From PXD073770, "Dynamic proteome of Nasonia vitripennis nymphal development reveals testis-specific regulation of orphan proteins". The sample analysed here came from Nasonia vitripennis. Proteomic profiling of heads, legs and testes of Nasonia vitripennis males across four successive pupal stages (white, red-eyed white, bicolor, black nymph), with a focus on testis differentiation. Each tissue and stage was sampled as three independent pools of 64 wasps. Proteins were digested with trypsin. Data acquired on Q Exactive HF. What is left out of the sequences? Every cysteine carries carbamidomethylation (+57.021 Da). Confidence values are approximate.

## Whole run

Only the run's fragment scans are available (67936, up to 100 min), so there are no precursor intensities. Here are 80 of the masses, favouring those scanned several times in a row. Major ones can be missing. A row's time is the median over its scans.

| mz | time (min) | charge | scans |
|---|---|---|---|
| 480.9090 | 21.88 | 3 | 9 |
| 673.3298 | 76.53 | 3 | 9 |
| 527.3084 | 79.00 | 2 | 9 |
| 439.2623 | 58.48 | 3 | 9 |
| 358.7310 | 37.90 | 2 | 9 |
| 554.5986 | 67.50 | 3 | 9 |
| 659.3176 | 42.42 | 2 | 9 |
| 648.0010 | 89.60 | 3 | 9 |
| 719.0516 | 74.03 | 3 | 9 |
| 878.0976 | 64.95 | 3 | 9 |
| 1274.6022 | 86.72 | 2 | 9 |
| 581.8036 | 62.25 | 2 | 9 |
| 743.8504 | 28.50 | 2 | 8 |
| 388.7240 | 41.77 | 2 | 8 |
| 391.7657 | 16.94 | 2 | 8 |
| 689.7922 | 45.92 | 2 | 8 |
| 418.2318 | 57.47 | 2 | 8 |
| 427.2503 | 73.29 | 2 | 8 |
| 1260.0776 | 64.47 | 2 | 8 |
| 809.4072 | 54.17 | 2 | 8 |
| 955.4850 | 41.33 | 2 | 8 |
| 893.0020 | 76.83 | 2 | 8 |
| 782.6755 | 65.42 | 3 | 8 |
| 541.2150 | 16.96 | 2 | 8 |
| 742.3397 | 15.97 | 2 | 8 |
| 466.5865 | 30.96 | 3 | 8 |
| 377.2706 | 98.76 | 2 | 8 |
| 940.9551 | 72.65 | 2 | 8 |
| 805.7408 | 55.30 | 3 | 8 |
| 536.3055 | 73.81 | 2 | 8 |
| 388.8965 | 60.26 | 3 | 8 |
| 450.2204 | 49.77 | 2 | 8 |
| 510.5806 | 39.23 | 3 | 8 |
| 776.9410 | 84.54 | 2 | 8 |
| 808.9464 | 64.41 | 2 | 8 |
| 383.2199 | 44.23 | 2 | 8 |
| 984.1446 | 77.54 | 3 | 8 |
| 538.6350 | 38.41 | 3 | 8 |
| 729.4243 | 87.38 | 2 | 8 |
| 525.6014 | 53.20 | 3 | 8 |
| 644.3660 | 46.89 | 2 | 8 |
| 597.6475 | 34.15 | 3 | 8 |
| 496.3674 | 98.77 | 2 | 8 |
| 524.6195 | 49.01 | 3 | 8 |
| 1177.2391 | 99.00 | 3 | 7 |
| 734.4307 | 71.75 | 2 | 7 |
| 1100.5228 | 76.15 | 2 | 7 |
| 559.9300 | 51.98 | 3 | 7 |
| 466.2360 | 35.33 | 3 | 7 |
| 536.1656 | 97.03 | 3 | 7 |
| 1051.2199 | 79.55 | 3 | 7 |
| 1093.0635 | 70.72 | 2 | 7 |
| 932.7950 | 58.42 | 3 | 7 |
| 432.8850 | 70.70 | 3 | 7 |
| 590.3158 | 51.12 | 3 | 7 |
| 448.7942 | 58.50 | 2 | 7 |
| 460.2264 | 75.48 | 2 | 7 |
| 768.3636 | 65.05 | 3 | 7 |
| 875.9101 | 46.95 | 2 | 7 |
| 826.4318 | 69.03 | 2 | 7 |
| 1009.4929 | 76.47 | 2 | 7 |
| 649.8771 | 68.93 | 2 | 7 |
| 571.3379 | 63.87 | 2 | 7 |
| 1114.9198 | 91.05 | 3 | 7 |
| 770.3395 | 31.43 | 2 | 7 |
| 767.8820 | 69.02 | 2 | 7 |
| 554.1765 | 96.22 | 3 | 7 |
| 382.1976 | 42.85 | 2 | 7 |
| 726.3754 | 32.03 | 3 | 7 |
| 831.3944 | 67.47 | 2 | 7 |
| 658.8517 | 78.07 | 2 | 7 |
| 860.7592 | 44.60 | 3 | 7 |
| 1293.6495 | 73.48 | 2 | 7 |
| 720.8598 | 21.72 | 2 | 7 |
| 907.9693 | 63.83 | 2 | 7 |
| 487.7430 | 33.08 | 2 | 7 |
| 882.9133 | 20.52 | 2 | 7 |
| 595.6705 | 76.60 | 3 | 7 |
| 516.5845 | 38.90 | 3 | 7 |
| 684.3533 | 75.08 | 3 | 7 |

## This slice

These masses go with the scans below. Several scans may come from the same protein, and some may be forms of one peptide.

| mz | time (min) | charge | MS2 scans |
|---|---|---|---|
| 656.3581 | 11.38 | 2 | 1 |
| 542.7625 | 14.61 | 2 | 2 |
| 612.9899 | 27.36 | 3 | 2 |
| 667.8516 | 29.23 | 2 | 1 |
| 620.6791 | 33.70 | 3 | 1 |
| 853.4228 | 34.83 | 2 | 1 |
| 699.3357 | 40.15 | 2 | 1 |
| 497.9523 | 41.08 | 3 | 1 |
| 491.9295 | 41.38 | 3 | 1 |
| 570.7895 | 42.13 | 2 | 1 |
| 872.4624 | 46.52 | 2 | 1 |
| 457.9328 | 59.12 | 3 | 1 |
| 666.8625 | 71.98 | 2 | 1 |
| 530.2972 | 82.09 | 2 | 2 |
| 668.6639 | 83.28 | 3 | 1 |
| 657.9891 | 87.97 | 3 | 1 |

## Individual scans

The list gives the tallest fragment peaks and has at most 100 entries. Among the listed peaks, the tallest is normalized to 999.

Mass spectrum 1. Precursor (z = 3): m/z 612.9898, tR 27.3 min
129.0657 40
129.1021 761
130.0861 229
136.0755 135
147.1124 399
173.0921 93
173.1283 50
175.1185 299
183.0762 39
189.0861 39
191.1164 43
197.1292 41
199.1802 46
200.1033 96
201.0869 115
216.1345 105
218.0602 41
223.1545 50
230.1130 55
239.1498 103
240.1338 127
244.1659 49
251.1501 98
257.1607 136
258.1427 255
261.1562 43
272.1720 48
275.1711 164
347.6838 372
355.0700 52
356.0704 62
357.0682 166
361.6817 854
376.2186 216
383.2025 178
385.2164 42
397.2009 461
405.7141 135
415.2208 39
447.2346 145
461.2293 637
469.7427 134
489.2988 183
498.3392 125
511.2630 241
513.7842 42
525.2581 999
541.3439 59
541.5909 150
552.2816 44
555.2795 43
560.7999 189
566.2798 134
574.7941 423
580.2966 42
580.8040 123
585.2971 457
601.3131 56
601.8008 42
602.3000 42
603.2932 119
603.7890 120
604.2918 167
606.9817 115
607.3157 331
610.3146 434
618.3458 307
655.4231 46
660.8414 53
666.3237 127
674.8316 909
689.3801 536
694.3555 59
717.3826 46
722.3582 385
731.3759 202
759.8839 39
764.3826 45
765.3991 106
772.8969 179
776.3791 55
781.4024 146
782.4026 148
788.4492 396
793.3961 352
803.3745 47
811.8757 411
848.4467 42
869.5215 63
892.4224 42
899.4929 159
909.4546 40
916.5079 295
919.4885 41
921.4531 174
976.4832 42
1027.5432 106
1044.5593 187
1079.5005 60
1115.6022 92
Possible sequences:
  IRDAEHAQQVAELTQK (99%)
From: Rab-GAP TBC domain-containing protein (A0A7M7H617)
Peak labels: [(525.2581, "b9^2+"), (674.8316, "b12^2+"), (361.6817, "b6^2+"), (129.1021, "y1-H2O"), (461.2293, "b8^2+"), (689.3801, "y6"), (397.2009, "b7^2+"), (585.2971, "b5"), (610.3146, "b11^2+"), (574.7941, "b10^2+"), (147.1124, "y1"), (788.4492, "y7"), (722.3582, "b6"), (793.3961, "b7"), (607.3157, "prec-NH3^3+"), (618.3458, "y5"), (916.5079, "y8"), (258.1427, "y2-NH3"), (130.0861, "y1-NH3"), (376.2186, "y3"), (731.3759, "b13^2+"), (1044.5593, "y9"), (489.2988, "y4"), (772.8969, "b14-H2O^2+"), (921.4531, "b8"), (275.1711, "y2"), (257.1607, "y2-H2O"), (566.2798, "b10-NH3^2+"), (666.3237, "b12-NH3^2+"), (201.0869, "internal AE"), (606.9817, "prec-H2O^3+"), (765.3991, "a7"), (1027.5432, "y9-NH3"), (200.1033, "internal AQ"), (173.0921, "internal AE-CO"), (1115.6022, "y10"), (601.3131, "y5-NH3"), (230.1130, "internal TQ"), (602.3000, "b11-NH3^2+ M+1"), (513.7842, "y9-H2O^2+"), (385.2164, "b3"), (601.8008, "b11-NH3^2+"), (415.2208, "internal AELT"), (183.0762, "internal AE-H2O")]

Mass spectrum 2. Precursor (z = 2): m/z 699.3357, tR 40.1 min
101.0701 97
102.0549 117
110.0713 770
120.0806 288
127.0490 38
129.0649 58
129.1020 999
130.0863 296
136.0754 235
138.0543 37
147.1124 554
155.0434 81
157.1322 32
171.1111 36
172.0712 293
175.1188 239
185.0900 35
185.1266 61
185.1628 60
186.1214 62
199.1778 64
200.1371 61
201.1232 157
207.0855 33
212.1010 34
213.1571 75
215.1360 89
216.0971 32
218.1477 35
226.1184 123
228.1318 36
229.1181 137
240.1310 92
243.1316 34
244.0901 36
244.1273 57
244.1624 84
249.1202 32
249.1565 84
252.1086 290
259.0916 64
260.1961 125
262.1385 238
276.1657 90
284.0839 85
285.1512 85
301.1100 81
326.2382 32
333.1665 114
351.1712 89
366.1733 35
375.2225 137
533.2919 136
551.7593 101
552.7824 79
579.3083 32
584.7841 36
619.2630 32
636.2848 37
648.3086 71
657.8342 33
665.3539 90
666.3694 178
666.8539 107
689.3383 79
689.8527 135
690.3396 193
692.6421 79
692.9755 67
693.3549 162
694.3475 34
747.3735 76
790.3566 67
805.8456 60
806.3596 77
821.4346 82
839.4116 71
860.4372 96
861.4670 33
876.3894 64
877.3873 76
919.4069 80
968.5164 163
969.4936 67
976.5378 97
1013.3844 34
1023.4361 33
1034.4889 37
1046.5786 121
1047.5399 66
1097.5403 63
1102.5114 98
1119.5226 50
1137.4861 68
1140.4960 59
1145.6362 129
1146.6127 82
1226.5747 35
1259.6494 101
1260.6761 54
Possible sequences:
  GNEEFKNGFLDK (99%)
From: UNC-45/Cro1/She4 central domain-containing protein (A0A7M7G5Z9)
Peak labels: [(129.1020, "y1-H2O"), (147.1124, "y1"), (130.0863, "y1-NH3"), (172.0712, "b2"), (120.0806, "imm(F)"), (262.1385, "y2"), (968.5164, "y8"), (693.3549, "y6"), (375.2225, "y3"), (102.0549, "imm(E)"), (284.0839, "b3-NH3"), (301.1100, "b3"), (155.0434, "b2-NH3"), (876.3894, "b8"), (244.1273, "y2-H2O"), (579.3083, "y5")]

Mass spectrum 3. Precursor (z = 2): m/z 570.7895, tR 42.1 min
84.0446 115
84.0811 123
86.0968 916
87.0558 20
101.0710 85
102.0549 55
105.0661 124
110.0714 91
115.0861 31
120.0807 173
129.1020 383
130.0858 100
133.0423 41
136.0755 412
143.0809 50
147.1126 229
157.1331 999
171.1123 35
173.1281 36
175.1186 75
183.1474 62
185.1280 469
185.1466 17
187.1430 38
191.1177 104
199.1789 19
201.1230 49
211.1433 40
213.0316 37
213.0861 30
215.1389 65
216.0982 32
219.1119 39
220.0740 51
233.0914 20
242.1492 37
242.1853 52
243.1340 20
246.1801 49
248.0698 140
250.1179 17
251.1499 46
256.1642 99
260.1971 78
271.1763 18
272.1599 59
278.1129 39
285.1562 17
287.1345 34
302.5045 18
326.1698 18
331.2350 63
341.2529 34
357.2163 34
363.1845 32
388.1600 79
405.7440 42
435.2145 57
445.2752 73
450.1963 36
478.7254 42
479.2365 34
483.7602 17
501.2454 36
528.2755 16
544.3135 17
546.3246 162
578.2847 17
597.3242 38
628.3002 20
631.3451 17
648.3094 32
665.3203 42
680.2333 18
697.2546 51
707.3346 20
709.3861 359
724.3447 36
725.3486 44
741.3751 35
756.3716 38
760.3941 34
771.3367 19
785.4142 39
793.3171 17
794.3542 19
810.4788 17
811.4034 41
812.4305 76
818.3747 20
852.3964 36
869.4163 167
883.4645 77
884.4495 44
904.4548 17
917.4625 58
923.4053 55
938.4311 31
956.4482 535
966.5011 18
Possible sequences:
  ALSCYTNALK (99%)
From: UNC-45/Cro1/She4 central domain-containing protein (A0A7M7G5Z9)
Peak labels: [(157.1331, "a2"), (86.0968, "imm(L/I)"), (956.4482, "y8"), (185.1280, "b2"), (136.0755, "imm(Y)"), (129.1020, "y1-H2O"), (709.3861, "y6"), (147.1126, "y1"), (869.4163, "y7"), (546.3246, "y5"), (248.0698, "internal SC"), (84.0811, "imm(K-NH3)"), (130.0858, "y1-NH3"), (260.1971, "y2"), (445.2752, "y4"), (331.2350, "y3"), (272.1599, "b3"), (435.2145, "y7^2+"), (242.1853, "y2-H2O"), (220.0740, "internal SC-CO"), (201.1230, "internal LS"), (478.7254, "y8^2+"), (133.0423, "imm(C(cam))"), (173.1281, "internal LS-CO"), (450.1963, "internal YTNA"), (852.3964, "y7-NH3"), (287.1345, "internal TNA"), (216.0982, "internal TN"), (938.4311, "y8-H2O"), (87.0558, "imm(N)"), (793.3171, "b7-NH3")]

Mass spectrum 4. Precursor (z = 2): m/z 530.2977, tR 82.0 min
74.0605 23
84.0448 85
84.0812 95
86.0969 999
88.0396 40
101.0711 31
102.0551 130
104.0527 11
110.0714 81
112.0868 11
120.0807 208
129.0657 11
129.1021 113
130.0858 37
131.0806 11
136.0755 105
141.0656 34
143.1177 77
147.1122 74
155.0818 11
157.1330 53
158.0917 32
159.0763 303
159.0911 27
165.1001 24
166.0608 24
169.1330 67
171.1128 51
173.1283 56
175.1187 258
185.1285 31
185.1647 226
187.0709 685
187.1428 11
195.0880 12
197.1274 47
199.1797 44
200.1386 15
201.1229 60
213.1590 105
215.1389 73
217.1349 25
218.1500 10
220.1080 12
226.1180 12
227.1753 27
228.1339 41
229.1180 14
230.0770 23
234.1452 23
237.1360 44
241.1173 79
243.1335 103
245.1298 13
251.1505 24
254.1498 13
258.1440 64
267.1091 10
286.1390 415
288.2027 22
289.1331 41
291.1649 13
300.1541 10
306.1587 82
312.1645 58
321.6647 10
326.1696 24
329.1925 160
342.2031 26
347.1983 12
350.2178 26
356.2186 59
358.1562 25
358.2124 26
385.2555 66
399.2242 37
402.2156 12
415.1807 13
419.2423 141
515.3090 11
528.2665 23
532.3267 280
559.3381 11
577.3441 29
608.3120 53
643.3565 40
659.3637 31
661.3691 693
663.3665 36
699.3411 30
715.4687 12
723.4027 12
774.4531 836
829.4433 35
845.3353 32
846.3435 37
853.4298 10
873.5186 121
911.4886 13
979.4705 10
Possible sequences:
  DAVIELIMR (99%)
From: UNC-45/Cro1/She4 central domain-containing protein (A0A7M7G5Z9)
Peak labels: [(86.0969, "imm(L/I)"), (774.4531, "y6"), (661.3691, "y5"), (187.0709, "b2"), (286.1390, "b3"), (159.0763, "a2"), (532.3267, "y4"), (175.1187, "y1"), (185.1647, "internal VI-CO"), (419.2423, "y3"), (102.0551, "imm(E)"), (873.5186, "y7"), (213.1590, "internal VI"), (243.1335, "internal IE"), (84.0448, "imm(E-H2O)"), (306.1587, "y2"), (143.1177, "internal AV-CO"), (215.1389, "internal IE-CO"), (258.1440, "a3"), (356.2186, "internal IEL"), (171.1128, "internal AV"), (199.1797, "internal LI-CO"), (289.1331, "y2-NH3"), (88.0396, "a1"), (643.3565, "y5-H2O"), (399.2242, "b4"), (158.0917, "y1-NH3"), (227.1753, "internal LI"), (358.2124, "internal LIM"), (342.2031, "internal VIE"), (217.1349, "internal IM-CO"), (528.2665, "b5"), (245.1298, "internal IM"), (402.2156, "y3-NH3"), (104.0527, "imm(M)"), (112.0868, "imm(R-NH3)")]

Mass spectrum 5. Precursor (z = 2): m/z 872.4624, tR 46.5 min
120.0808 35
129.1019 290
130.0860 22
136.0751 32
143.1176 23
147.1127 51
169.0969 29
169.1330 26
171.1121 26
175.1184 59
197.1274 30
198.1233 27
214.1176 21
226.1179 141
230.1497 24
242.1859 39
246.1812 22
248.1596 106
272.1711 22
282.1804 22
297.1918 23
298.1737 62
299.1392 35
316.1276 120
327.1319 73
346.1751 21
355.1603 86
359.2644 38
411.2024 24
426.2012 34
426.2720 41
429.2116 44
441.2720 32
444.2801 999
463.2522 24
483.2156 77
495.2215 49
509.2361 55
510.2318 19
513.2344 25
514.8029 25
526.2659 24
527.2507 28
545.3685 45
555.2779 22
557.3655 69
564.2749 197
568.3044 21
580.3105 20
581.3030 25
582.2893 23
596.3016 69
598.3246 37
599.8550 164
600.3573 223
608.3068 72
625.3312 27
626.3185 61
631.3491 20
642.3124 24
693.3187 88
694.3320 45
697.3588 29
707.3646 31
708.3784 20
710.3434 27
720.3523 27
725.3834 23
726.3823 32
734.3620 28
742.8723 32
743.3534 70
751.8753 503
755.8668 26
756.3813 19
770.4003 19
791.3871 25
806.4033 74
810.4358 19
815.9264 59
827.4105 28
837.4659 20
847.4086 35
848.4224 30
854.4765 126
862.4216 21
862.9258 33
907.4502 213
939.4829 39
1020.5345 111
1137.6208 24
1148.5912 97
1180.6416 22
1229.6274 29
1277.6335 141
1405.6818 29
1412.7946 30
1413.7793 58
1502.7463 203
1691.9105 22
Possible sequences:
  LKPQEQITLEPYER (90%)
From: rRNA 2'-O-methyltransferase fibrillarin (100117537, A0A7M7GAR8)
Peak labels: [(751.8753, "y12^2+"), (907.4502, "y7"), (1502.7463, "y12"), (564.2749, "y4"), (1277.6335, "y10"), (1020.5345, "y8"), (1148.5912, "y9"), (693.3187, "y5"), (355.1603, "internal PQE"), (483.2156, "internal PQEQ"), (806.4033, "y6"), (596.3016, "internal PQEQI"), (815.9264, "y13^2+"), (175.1184, "y1"), (242.1859, "b2"), (742.8723, "y12-H2O^2+"), (136.0751, "imm(Y)"), (707.3646, "b6-NH3"), (1405.6818, "y11")]

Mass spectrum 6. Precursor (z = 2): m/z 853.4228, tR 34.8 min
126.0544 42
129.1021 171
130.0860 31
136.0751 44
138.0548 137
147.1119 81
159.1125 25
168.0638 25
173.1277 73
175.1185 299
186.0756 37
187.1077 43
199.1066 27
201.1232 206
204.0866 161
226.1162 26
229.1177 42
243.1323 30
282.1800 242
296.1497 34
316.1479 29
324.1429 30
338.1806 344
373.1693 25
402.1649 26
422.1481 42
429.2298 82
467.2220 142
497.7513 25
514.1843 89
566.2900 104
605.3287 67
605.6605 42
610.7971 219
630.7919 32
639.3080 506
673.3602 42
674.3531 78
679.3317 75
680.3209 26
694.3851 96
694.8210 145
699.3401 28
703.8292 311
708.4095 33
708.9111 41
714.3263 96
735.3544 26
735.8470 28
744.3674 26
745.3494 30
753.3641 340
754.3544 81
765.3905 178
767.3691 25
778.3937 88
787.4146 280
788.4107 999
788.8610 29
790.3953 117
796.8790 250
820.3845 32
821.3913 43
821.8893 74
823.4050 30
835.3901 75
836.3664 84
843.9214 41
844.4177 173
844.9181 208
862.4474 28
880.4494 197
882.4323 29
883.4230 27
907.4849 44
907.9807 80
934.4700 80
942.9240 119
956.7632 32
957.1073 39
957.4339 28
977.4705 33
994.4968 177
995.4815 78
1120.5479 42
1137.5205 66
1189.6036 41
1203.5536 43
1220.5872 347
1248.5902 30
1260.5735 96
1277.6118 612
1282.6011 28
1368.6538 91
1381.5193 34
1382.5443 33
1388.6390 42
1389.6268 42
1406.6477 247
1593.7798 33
Possible sequences:
  ISVEGPENGEKVEYR (99%)
From: rRNA 2'-O-methyltransferase fibrillarin (100117537, A0A7M7GAR8)
Peak labels: [(1277.6118, "y11"), (639.3080, "y11^2+"), (1220.5872, "y10"), (338.1806, "y2"), (753.3641, "y13^2+"), (703.8292, "y12^2+"), (175.1185, "y1"), (796.8790, "y14^2+"), (1406.6477, "y12"), (282.1800, "b3-H2O"), (610.7971, "y10^2+"), (844.9181, "prec-NH3^2+"), (201.1232, "b2"), (880.4494, "y7"), (994.4968, "y8"), (844.4177, "prec-H2O^2+"), (694.8210, "y12-H2O^2+"), (467.2220, "y3"), (566.2900, "y4"), (1260.5735, "y11-NH3"), (694.3851, "y5"), (1368.6538, "b13"), (429.2298, "b4"), (173.1277, "a2"), (136.0751, "imm(Y)"), (187.1077, "internal SV"), (1203.5536, "y10-NH3"), (229.1177, "internal VE"), (1389.6268, "y12-NH3"), (1388.6390, "y12-H2O"), (977.4705, "y8-NH3"), (630.7919, "y11-NH3^2+"), (316.1479, "internal SVE"), (862.4474, "y7-H2O"), (883.4230, "b9"), (744.3674, "y13-H2O^2+"), (497.7513, "y8^2+"), (159.1125, "internal SV-CO"), (373.1693, "internal SVEG")]

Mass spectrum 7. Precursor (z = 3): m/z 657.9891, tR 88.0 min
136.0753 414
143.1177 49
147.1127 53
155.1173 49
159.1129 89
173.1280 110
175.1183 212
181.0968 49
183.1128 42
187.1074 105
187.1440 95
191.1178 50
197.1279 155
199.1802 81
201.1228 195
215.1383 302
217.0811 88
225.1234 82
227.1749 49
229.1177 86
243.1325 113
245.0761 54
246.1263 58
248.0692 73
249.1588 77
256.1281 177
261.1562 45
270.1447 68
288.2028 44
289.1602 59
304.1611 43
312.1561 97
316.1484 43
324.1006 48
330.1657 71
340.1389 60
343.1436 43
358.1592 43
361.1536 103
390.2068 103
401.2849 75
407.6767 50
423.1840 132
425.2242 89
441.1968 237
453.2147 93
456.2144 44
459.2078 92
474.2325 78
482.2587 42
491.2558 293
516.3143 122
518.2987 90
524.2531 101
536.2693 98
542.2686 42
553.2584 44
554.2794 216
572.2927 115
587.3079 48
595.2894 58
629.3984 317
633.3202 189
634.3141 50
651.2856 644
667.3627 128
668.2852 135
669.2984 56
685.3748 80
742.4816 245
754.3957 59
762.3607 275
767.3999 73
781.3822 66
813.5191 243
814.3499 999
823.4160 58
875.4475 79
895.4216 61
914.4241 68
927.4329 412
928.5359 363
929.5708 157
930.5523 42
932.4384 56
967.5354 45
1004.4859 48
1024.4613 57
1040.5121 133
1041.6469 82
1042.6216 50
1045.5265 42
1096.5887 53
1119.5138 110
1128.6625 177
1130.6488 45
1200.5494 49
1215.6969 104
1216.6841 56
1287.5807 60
Possible sequences:
  EIDTILSCLLYCTTNR (99%)
From: UNC-45/Cro1/She4 central domain-containing protein (A0A7M7G5Z9)
Peak labels: [(814.3499, "y6"), (651.2856, "y5"), (136.0753, "imm(Y)"), (927.4329, "y7"), (215.1383, "a2"), (491.2558, "y4"), (441.1968, "b4-H2O"), (554.2794, "b5-H2O"), (175.1183, "y1"), (201.1228, "internal LS"), (1040.5121, "y8"), (667.3627, "b6-H2O"), (572.2927, "b5"), (243.1325, "b2"), (173.1280, "internal LS-CO"), (361.1536, "internal LSC"), (390.2068, "y3"), (459.2078, "b4"), (217.0811, "internal DT"), (229.1177, "internal ID"), (225.1234, "b2-H2O"), (199.1802, "internal IL-CO"), (685.3748, "b6"), (474.2325, "y4-NH3"), (248.0692, "internal SC"), (330.1657, "a3"), (914.4241, "b8-H2O"), (1287.5807, "y10"), (754.3957, "b7-H2O"), (289.1602, "y2"), (932.4384, "b8"), (407.6767, "y6^2+"), (227.1749, "internal IL"), (1200.5494, "y9"), (324.1006, "internal YC"), (358.1592, "b3"), (343.1436, "internal LSC-H2O"), (183.1128, "internal LS-H2O"), (1045.5265, "b9")]
Looks chimeric with: VSSLDAILDIIR/2 at m/z 657.89, with b2 187.1074, y2 288.2028, y3 401.2849, y4 516.3143, y5 629.3984, y6 742.4816, y7 813.5191, y10 1128.6625, y11 1215.6969

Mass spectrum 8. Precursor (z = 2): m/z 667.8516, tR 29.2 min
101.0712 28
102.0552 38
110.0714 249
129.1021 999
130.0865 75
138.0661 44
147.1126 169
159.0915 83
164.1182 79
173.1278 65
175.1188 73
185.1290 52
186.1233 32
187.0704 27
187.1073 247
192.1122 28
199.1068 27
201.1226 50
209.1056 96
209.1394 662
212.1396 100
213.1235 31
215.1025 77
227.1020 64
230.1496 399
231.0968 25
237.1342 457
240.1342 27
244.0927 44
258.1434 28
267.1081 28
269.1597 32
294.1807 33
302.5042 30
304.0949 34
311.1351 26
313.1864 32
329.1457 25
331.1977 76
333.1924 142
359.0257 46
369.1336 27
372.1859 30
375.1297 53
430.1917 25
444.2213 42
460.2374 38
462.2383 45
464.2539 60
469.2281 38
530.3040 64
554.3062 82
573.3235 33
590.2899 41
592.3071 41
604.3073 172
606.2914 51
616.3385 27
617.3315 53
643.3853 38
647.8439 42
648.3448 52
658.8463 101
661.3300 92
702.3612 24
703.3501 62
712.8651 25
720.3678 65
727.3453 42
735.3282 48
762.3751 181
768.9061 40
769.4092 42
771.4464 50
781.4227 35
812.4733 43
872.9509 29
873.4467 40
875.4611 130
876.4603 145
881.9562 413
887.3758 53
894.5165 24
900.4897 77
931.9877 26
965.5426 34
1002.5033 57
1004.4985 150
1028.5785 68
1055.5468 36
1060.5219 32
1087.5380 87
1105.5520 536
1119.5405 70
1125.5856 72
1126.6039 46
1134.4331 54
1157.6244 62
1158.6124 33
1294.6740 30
Possible sequences:
  TKTELTAQEWK (99%)
From: UNC-45/Cro1/She4 central domain-containing protein (A0A7M7G5Z9)
Peak labels: [(129.1021, "y1-H2O"), (1105.5520, "y9"), (230.1496, "b2"), (762.3751, "y6"), (147.1126, "y1"), (1004.4985, "y8"), (876.4603, "y7 M+1"), (333.1924, "y2"), (875.4611, "y7"), (658.8463, "prec-H2O^2+"), (212.1396, "b2-H2O"), (661.3300, "y5"), (1087.5380, "y9-H2O"), (159.0915, "imm(W)"), (331.1977, "b3"), (130.0865, "y1-NH3"), (1002.5033, "b9"), (617.3315, "y10^2+"), (462.2383, "y3"), (444.2213, "y3-H2O"), (590.2899, "y4"), (460.2374, "b4"), (102.0552, "imm(E)"), (573.3235, "b5"), (313.1864, "b3-H2O"), (213.1235, "b2-NH3"), (101.0712, "imm(Q)"), (311.1351, "internal AQE-H2O"), (430.1917, "internal TAQE"), (329.1457, "internal AQE")]
Looks chimeric with: HVPEIEHEKEQLGAQVR/3 at m/z 667.02, with y1 175.1188, b2 237.1342, y5 530.3040, y6 643.3853, y7 771.4464, y8 900.4897, y9 1028.5785, y10 1157.6244

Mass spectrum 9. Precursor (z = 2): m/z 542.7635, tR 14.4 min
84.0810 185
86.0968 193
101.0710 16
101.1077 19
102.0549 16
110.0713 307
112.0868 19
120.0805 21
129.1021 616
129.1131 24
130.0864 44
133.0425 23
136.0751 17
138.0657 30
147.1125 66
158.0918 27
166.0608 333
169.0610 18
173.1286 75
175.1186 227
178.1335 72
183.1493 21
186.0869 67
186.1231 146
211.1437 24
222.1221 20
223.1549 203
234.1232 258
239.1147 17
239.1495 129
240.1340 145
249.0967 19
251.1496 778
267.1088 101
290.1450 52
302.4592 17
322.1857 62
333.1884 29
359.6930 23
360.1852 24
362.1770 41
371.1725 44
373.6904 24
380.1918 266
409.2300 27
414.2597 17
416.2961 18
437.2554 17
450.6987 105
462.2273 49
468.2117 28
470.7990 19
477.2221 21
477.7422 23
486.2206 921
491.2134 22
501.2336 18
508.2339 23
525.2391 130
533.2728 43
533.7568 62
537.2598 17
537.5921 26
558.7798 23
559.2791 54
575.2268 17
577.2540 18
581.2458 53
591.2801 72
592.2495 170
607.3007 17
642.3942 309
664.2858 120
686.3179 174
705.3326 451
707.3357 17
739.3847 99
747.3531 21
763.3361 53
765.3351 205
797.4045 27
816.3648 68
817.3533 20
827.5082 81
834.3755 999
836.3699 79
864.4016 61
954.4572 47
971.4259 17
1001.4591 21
Possible sequences:
  LHEICQER (99%)
From: UNC-45/Cro1/She4 central domain-containing protein (A0A7M7G5Z9)
Peak labels: [(834.3755, "y6"), (486.2206, "y7^2+"), (251.1496, "b2"), (705.3326, "y5"), (110.0713, "imm(H)"), (380.1918, "b3"), (175.1186, "y1"), (223.1549, "a2"), (86.0968, "imm(L/I)"), (592.2495, "y4"), (267.1088, "internal HE"), (816.3648, "y6-H2O"), (533.7568, "prec-H2O^2+"), (362.1770, "b3-H2O"), (158.0918, "y1-NH3"), (129.1131, "imm(R)"), (133.0425, "imm(C(cam))"), (817.3533, "y6-NH3"), (112.0868, "imm(R-NH3)"), (249.0967, "internal HE-H2O"), (971.4259, "y7"), (575.2268, "y4-NH3"), (239.1147, "internal HE-CO"), (101.0710, "imm(Q)"), (102.0549, "imm(E)")]

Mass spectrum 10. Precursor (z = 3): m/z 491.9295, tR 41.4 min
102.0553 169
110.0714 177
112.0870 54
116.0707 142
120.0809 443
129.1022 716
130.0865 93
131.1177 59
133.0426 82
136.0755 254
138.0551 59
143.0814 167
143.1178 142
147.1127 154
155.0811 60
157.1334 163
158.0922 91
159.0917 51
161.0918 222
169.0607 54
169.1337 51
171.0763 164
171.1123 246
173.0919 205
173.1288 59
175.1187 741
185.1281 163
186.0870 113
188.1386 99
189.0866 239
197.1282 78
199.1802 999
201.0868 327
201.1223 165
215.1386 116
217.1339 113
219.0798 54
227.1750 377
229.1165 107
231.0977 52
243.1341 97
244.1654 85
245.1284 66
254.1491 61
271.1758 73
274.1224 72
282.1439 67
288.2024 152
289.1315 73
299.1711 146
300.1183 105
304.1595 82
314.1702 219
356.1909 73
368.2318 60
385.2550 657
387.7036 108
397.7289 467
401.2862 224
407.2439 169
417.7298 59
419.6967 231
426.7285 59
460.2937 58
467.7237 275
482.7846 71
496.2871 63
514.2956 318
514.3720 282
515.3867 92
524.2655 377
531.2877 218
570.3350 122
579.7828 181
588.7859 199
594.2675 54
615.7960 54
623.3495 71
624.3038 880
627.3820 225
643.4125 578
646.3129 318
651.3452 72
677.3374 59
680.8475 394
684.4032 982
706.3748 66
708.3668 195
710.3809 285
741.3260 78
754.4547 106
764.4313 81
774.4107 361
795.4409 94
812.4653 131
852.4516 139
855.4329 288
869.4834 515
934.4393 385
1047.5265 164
Possible sequences:
  ILAELCKDNIER (99%)
From: UNC-45/Cro1/She4 central domain-containing protein (A0A7M7G5Z9)
Peak labels: [(199.1802, "a2"), (624.3038, "y10^2+"), (175.1187, "y1"), (680.8475, "y11^2+"), (934.4393, "y7"), (227.1750, "b2"), (524.2655, "y8^2+"), (774.4107, "y6"), (646.3129, "y5"), (467.7237, "y7^2+"), (314.1702, "internal LAE"), (531.2877, "y4"), (588.7859, "y9^2+"), (579.7828, "y9-H2O^2+"), (102.0553, "imm(E)"), (1047.5265, "y8"), (158.0922, "y1-NH3"), (304.1595, "y2"), (133.0426, "imm(C(cam))"), (615.7960, "y10-NH3^2+"), (112.0870, "imm(R-NH3)")]

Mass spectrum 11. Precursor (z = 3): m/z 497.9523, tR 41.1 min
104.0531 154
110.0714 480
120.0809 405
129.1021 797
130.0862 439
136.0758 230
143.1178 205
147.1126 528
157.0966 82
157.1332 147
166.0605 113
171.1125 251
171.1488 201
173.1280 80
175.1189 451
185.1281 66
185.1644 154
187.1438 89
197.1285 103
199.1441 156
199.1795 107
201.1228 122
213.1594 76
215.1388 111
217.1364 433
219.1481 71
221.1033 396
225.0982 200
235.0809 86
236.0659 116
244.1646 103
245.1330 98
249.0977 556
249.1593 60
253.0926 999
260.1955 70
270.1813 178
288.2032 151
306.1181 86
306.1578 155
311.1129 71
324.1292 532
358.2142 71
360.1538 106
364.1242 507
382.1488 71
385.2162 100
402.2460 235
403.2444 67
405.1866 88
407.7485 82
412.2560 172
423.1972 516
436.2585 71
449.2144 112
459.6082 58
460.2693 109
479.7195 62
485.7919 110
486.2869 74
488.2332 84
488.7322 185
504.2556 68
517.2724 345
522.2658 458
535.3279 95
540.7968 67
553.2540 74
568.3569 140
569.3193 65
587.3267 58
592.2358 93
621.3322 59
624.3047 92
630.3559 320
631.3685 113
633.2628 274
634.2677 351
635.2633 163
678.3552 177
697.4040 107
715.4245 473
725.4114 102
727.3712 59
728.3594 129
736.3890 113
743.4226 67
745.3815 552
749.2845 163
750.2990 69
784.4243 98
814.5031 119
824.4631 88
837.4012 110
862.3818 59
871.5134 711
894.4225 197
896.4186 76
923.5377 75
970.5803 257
Possible sequences:
  DHAVVVGVFRPPAK (99%)
From: rRNA 2'-O-methyltransferase fibrillarin (100117537, A0A7M7GAR8)
Peak labels: [(253.0926, "b2"), (129.1021, "y1-H2O"), (871.5134, "y8"), (324.1292, "b3"), (147.1126, "y1"), (423.1972, "b4"), (110.0714, "imm(H)"), (715.4245, "y6"), (522.2658, "b5"), (130.0862, "y1-NH3"), (120.0809, "imm(F)"), (970.5803, "y9"), (225.0982, "a2"), (270.1813, "internal AVV"), (678.3552, "b7"), (412.2560, "y4"), (568.3569, "y5"), (201.1228, "y2-NH3"), (485.7919, "y9^2+"), (535.3279, "y10^2+"), (405.1866, "b4-H2O"), (306.1181, "b3-H2O"), (235.0809, "b2-H2O"), (407.7485, "y7^2+"), (358.2142, "y6^2+"), (436.2585, "y8^2+"), (504.2556, "b5-H2O"), (540.7968, "b10^2+"), (403.2444, "internal VFR"), (621.3322, "b6"), (459.6082, "y13^3+")]

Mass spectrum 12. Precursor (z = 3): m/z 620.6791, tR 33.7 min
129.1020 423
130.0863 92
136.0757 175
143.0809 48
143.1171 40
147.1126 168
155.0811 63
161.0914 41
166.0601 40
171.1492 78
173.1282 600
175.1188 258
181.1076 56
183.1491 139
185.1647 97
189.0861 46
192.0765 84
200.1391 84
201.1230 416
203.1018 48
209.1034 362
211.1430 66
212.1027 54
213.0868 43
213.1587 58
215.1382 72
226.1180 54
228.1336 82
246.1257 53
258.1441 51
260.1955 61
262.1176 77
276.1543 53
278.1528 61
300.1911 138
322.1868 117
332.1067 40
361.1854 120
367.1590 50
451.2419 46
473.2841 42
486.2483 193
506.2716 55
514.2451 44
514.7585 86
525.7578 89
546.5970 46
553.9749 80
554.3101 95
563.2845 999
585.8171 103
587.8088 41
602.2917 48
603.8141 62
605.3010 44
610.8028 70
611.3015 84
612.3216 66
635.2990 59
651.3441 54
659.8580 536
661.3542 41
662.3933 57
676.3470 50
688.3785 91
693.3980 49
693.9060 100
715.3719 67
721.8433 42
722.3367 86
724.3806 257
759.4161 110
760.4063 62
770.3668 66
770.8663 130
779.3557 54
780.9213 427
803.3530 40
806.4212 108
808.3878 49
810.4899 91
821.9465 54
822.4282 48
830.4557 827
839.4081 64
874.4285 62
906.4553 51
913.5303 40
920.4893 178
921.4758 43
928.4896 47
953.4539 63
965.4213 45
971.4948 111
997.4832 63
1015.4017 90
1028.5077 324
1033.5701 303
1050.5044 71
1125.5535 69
Possible sequences:
  TVVIEPHRHEGVFIAR (90%)
From: rRNA 2'-O-methyltransferase fibrillarin (100117537, A0A7M7GAR8)
Peak labels: [(830.4557, "y14^2+"), (173.1282, "a2"), (659.8580, "y11^2+"), (780.9213, "y13^2+"), (201.1230, "b2"), (175.1188, "y1"), (724.3806, "y12^2+"), (300.1911, "b3"), (554.3101, "y14^3+ M+1"), (553.9749, "y14^3+"), (715.3719, "y12-H2O^2+"), (662.3933, "y6"), (651.3441, "y11-NH3^2+"), (821.9465, "y14-NH3^2+"), (928.4896, "y8")]
Looks chimeric with: STPNYATLDEK/2 at m/z 619.80, with y1 147.1126, b2 189.0861, y2 276.1543, y6 676.3470, y7 839.4081, y8 953.4539, y9 1050.5044

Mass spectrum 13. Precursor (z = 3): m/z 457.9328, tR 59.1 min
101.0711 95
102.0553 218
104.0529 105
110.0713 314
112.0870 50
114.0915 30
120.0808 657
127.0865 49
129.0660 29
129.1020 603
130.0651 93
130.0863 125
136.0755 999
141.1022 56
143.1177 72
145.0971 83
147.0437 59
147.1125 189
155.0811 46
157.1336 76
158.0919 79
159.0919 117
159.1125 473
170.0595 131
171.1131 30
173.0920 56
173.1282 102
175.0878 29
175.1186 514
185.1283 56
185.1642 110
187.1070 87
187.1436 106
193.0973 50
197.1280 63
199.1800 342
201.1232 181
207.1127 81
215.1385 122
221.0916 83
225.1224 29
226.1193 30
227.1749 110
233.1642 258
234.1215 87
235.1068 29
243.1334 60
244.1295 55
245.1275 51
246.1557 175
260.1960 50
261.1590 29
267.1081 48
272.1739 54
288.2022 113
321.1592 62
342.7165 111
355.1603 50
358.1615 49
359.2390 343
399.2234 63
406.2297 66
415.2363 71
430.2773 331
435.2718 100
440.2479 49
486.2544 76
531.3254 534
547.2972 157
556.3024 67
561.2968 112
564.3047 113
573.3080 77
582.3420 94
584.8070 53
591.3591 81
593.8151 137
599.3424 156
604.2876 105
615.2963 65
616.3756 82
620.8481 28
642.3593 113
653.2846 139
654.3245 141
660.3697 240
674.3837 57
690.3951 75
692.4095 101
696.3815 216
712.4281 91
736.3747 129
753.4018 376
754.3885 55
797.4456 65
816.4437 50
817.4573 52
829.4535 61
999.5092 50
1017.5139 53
Possible sequences:
  LLKDELETALAR (99%)
From: Rab-GAP TBC domain-containing protein (A0A7M7H617)
Peak labels: [(531.3254, "y5"), (175.1186, "y1"), (359.2390, "y3"), (199.1800, "a2"), (430.2773, "y4"), (660.3697, "y6"), (102.0553, "imm(E)"), (246.1557, "y2"), (599.3424, "b5"), (642.3593, "y6-H2O"), (564.3047, "y10-H2O^2+"), (227.1749, "b2"), (712.4281, "b6"), (158.0919, "y1-NH3"), (573.3080, "y10^2+"), (486.2544, "internal LKDE"), (1017.5139, "y9"), (112.0870, "imm(R-NH3)"), (999.5092, "y9-H2O"), (358.1615, "internal DEL"), (620.8481, "y11-H2O^2+")]
Looks chimeric with: YGNFFIR/2 at m/z 458.74, with b2 221.0916, y2 288.2022, y3 435.2718, y4 582.3420, y5 696.3815, y6 753.4018

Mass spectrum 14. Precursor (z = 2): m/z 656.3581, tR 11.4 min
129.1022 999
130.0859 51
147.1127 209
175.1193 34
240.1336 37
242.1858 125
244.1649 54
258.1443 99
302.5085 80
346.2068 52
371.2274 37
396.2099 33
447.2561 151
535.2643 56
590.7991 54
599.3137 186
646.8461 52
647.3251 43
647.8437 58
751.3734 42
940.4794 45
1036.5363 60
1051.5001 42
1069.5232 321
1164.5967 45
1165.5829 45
Possible sequences: unassigned
Several fragments fit a peptide of similar m/z: LKEENHLTAQK/2 at m/z 655.86, with y1 147.1127, b2 242.1858, y3 346.2068, b3 371.2274, y4 447.2561, b6 751.3734, y8 940.4794, b9 1036.5363, y9 1069.5232, b10 1164.5967

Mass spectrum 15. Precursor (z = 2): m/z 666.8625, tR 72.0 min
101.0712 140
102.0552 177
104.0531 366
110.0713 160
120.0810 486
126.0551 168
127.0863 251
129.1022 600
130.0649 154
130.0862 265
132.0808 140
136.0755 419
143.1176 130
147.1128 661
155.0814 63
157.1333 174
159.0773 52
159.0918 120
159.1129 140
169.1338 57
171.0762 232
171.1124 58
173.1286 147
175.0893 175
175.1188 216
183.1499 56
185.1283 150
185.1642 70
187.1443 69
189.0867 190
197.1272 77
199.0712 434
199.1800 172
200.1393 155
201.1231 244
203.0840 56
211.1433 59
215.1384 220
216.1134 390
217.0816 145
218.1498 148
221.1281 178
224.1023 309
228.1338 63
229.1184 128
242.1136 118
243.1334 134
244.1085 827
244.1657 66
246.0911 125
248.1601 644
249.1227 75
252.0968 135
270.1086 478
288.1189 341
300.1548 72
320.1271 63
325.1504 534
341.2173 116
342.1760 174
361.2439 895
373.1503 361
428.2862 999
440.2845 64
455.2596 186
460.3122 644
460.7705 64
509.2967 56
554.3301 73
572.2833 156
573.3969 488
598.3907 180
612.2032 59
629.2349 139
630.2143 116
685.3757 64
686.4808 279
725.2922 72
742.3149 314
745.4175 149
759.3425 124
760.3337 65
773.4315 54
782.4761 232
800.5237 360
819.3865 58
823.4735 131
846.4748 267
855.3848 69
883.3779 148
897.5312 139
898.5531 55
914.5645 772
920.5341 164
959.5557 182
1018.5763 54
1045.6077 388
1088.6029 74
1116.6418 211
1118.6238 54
Possible sequences:
  ESAMNNLLVLTK (99%)
From: UNC-45/Cro1/She4 central domain-containing protein (A0A7M7G5Z9)
Peak labels: [(361.2439, "y3"), (914.5645, "y8"), (147.1128, "y1"), (248.1601, "y2"), (460.3122, "y4"), (129.1022, "y1-H2O"), (573.3969, "y5"), (270.1086, "b3-H2O"), (199.0712, "b2-H2O"), (1045.6077, "y9"), (104.0531, "imm(M)"), (800.5237, "y7"), (288.1189, "b3"), (742.3149, "b7-H2O"), (686.4808, "y6"), (130.0862, "y1-NH3"), (1116.6418, "y10"), (189.0867, "a2"), (455.2596, "internal NNLL"), (102.0552, "a1"), (342.1760, "internal NNL"), (217.0816, "b2"), (629.2349, "b6-H2O"), (341.2173, "internal NLL"), (630.2143, "b6-NH3"), (760.3337, "b7"), (440.2845, "internal NLLV")]

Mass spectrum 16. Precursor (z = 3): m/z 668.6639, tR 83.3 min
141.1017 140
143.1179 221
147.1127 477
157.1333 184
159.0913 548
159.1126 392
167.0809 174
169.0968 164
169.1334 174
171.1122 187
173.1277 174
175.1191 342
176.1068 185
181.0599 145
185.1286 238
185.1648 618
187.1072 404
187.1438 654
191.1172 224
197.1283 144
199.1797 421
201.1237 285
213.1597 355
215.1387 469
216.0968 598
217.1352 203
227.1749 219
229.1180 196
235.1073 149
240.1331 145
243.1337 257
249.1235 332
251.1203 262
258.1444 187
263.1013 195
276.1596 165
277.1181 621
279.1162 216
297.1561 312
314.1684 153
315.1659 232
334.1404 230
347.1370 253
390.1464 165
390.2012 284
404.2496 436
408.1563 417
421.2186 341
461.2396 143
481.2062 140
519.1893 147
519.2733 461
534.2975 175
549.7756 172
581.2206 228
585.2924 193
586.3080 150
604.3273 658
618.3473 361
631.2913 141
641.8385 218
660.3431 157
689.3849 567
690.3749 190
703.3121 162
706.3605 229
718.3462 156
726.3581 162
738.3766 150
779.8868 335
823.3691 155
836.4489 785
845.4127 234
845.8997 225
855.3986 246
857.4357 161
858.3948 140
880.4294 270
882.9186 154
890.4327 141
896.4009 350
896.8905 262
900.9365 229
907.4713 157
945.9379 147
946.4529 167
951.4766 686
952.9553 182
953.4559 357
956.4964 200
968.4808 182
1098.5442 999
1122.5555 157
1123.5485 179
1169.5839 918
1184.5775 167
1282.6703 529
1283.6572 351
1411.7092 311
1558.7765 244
Possible sequences:
  VSQMFELAFDFAVDKEK (99%)
From: UNC-45/Cro1/She4 central domain-containing protein (A0A7M7G5Z9)
Peak labels: [(1098.5442, "y9"), (1169.5839, "y10"), (836.4489, "y7"), (951.4766, "y8"), (689.3849, "y6"), (1282.6703, "y11"), (147.1127, "y1"), (519.2733, "y4"), (404.2496, "y3"), (408.1563, "internal MFE"), (187.1072, "b2"), (159.1126, "a2"), (618.3473, "y5"), (953.4559, "y16^2+ M+1"), (779.8868, "y13^2+"), (297.1561, "b3-H2O"), (1411.7092, "y12"), (390.2012, "internal FEL"), (347.1370, "internal SQM"), (1558.7765, "y13"), (845.4127, "y14^2+"), (315.1659, "b3"), (334.1404, "internal AFD"), (900.9365, "y15-NH3^2+"), (706.3605, "y12^2+"), (641.8385, "y11^2+"), (585.2924, "y10^2+"), (258.1444, "y2-H2O"), (952.9553, "y16^2+"), (549.7756, "y9^2+"), (390.1464, "internal MFE-H2O"), (169.0968, "b2-H2O"), (314.1684, "internal ELA"), (461.2396, "internal FELA"), (481.2062, "internal AFDF")]

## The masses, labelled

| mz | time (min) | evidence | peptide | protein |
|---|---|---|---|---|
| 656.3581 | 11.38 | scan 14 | unknown | - |
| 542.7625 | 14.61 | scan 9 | LHEICQER | UNC-45/Cro1/She4 central domain-containing protein (A0A7M7G5Z9) |
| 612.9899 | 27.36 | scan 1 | IRDAEHAQQVAELTQK | Rab-GAP TBC domain-containing protein (A0A7M7H617) |
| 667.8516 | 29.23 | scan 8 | TKTELTAQEWK | UNC-45/Cro1/She4 central domain-containing protein (A0A7M7G5Z9) |
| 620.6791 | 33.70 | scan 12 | TVVIEPHRHEGVFIAR | rRNA 2'-O-methyltransferase fibrillarin (A0A7M7GAR8) |
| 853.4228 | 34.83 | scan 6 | ISVEGPENGEKVEYR | rRNA 2'-O-methyltransferase fibrillarin (A0A7M7GAR8) |
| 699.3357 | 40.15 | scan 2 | GNEEFKNGFLDK | UNC-45/Cro1/She4 central domain-containing protein (A0A7M7G5Z9) |
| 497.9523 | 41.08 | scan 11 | DHAVVVGVFRPPAK | rRNA 2'-O-methyltransferase fibrillarin (A0A7M7GAR8) |
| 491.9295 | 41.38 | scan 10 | ILAELCKDNIER | UNC-45/Cro1/She4 central domain-containing protein (A0A7M7G5Z9) |
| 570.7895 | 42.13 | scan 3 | ALSCYTNALK | UNC-45/Cro1/She4 central domain-containing protein (A0A7M7G5Z9) |
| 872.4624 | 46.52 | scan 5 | LKPQEQITLEPYER | rRNA 2'-O-methyltransferase fibrillarin (A0A7M7GAR8) |
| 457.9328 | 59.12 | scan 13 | LLKDELETALAR | Rab-GAP TBC domain-containing protein (A0A7M7H617) |
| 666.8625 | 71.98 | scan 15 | ESAMNNLLVLTK | UNC-45/Cro1/She4 central domain-containing protein (A0A7M7G5Z9) |
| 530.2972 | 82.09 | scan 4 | DAVIELIMR | UNC-45/Cro1/She4 central domain-containing protein (A0A7M7G5Z9) |
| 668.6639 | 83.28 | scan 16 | VSQMFELAFDFAVDKEK | UNC-45/Cro1/She4 central domain-containing protein (A0A7M7G5Z9) |
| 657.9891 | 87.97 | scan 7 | EIDTILSCLLYCTTNR | UNC-45/Cro1/She4 central domain-containing protein (A0A7M7G5Z9) |

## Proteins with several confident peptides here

- Scans 1 and 13: 2 peptides of Rab-GAP TBC domain-containing protein (A0A7M7H617). These scans cover residues 716-727 and 758-773 of its 875 residues.
- Scans 2, 3, 4, 7, 8, 9, 10, 15 and 16: 9 peptides of UNC-45/Cro1/She4 central domain-containing protein (A0A7M7G5Z9). These scans cover residues 2-12, 15-36, 123-130, 141-157, 159-170, 206-217, 278-293 and 301-309 of its 946 residues.
- Scans 5, 6, 11 and 12: 4 peptides of rRNA 2'-O-methyltransferase fibrillarin (100117537, A0A7M7GAR8). These scans cover residues 88-103, 126-140 and 296-323 of its 326 residues.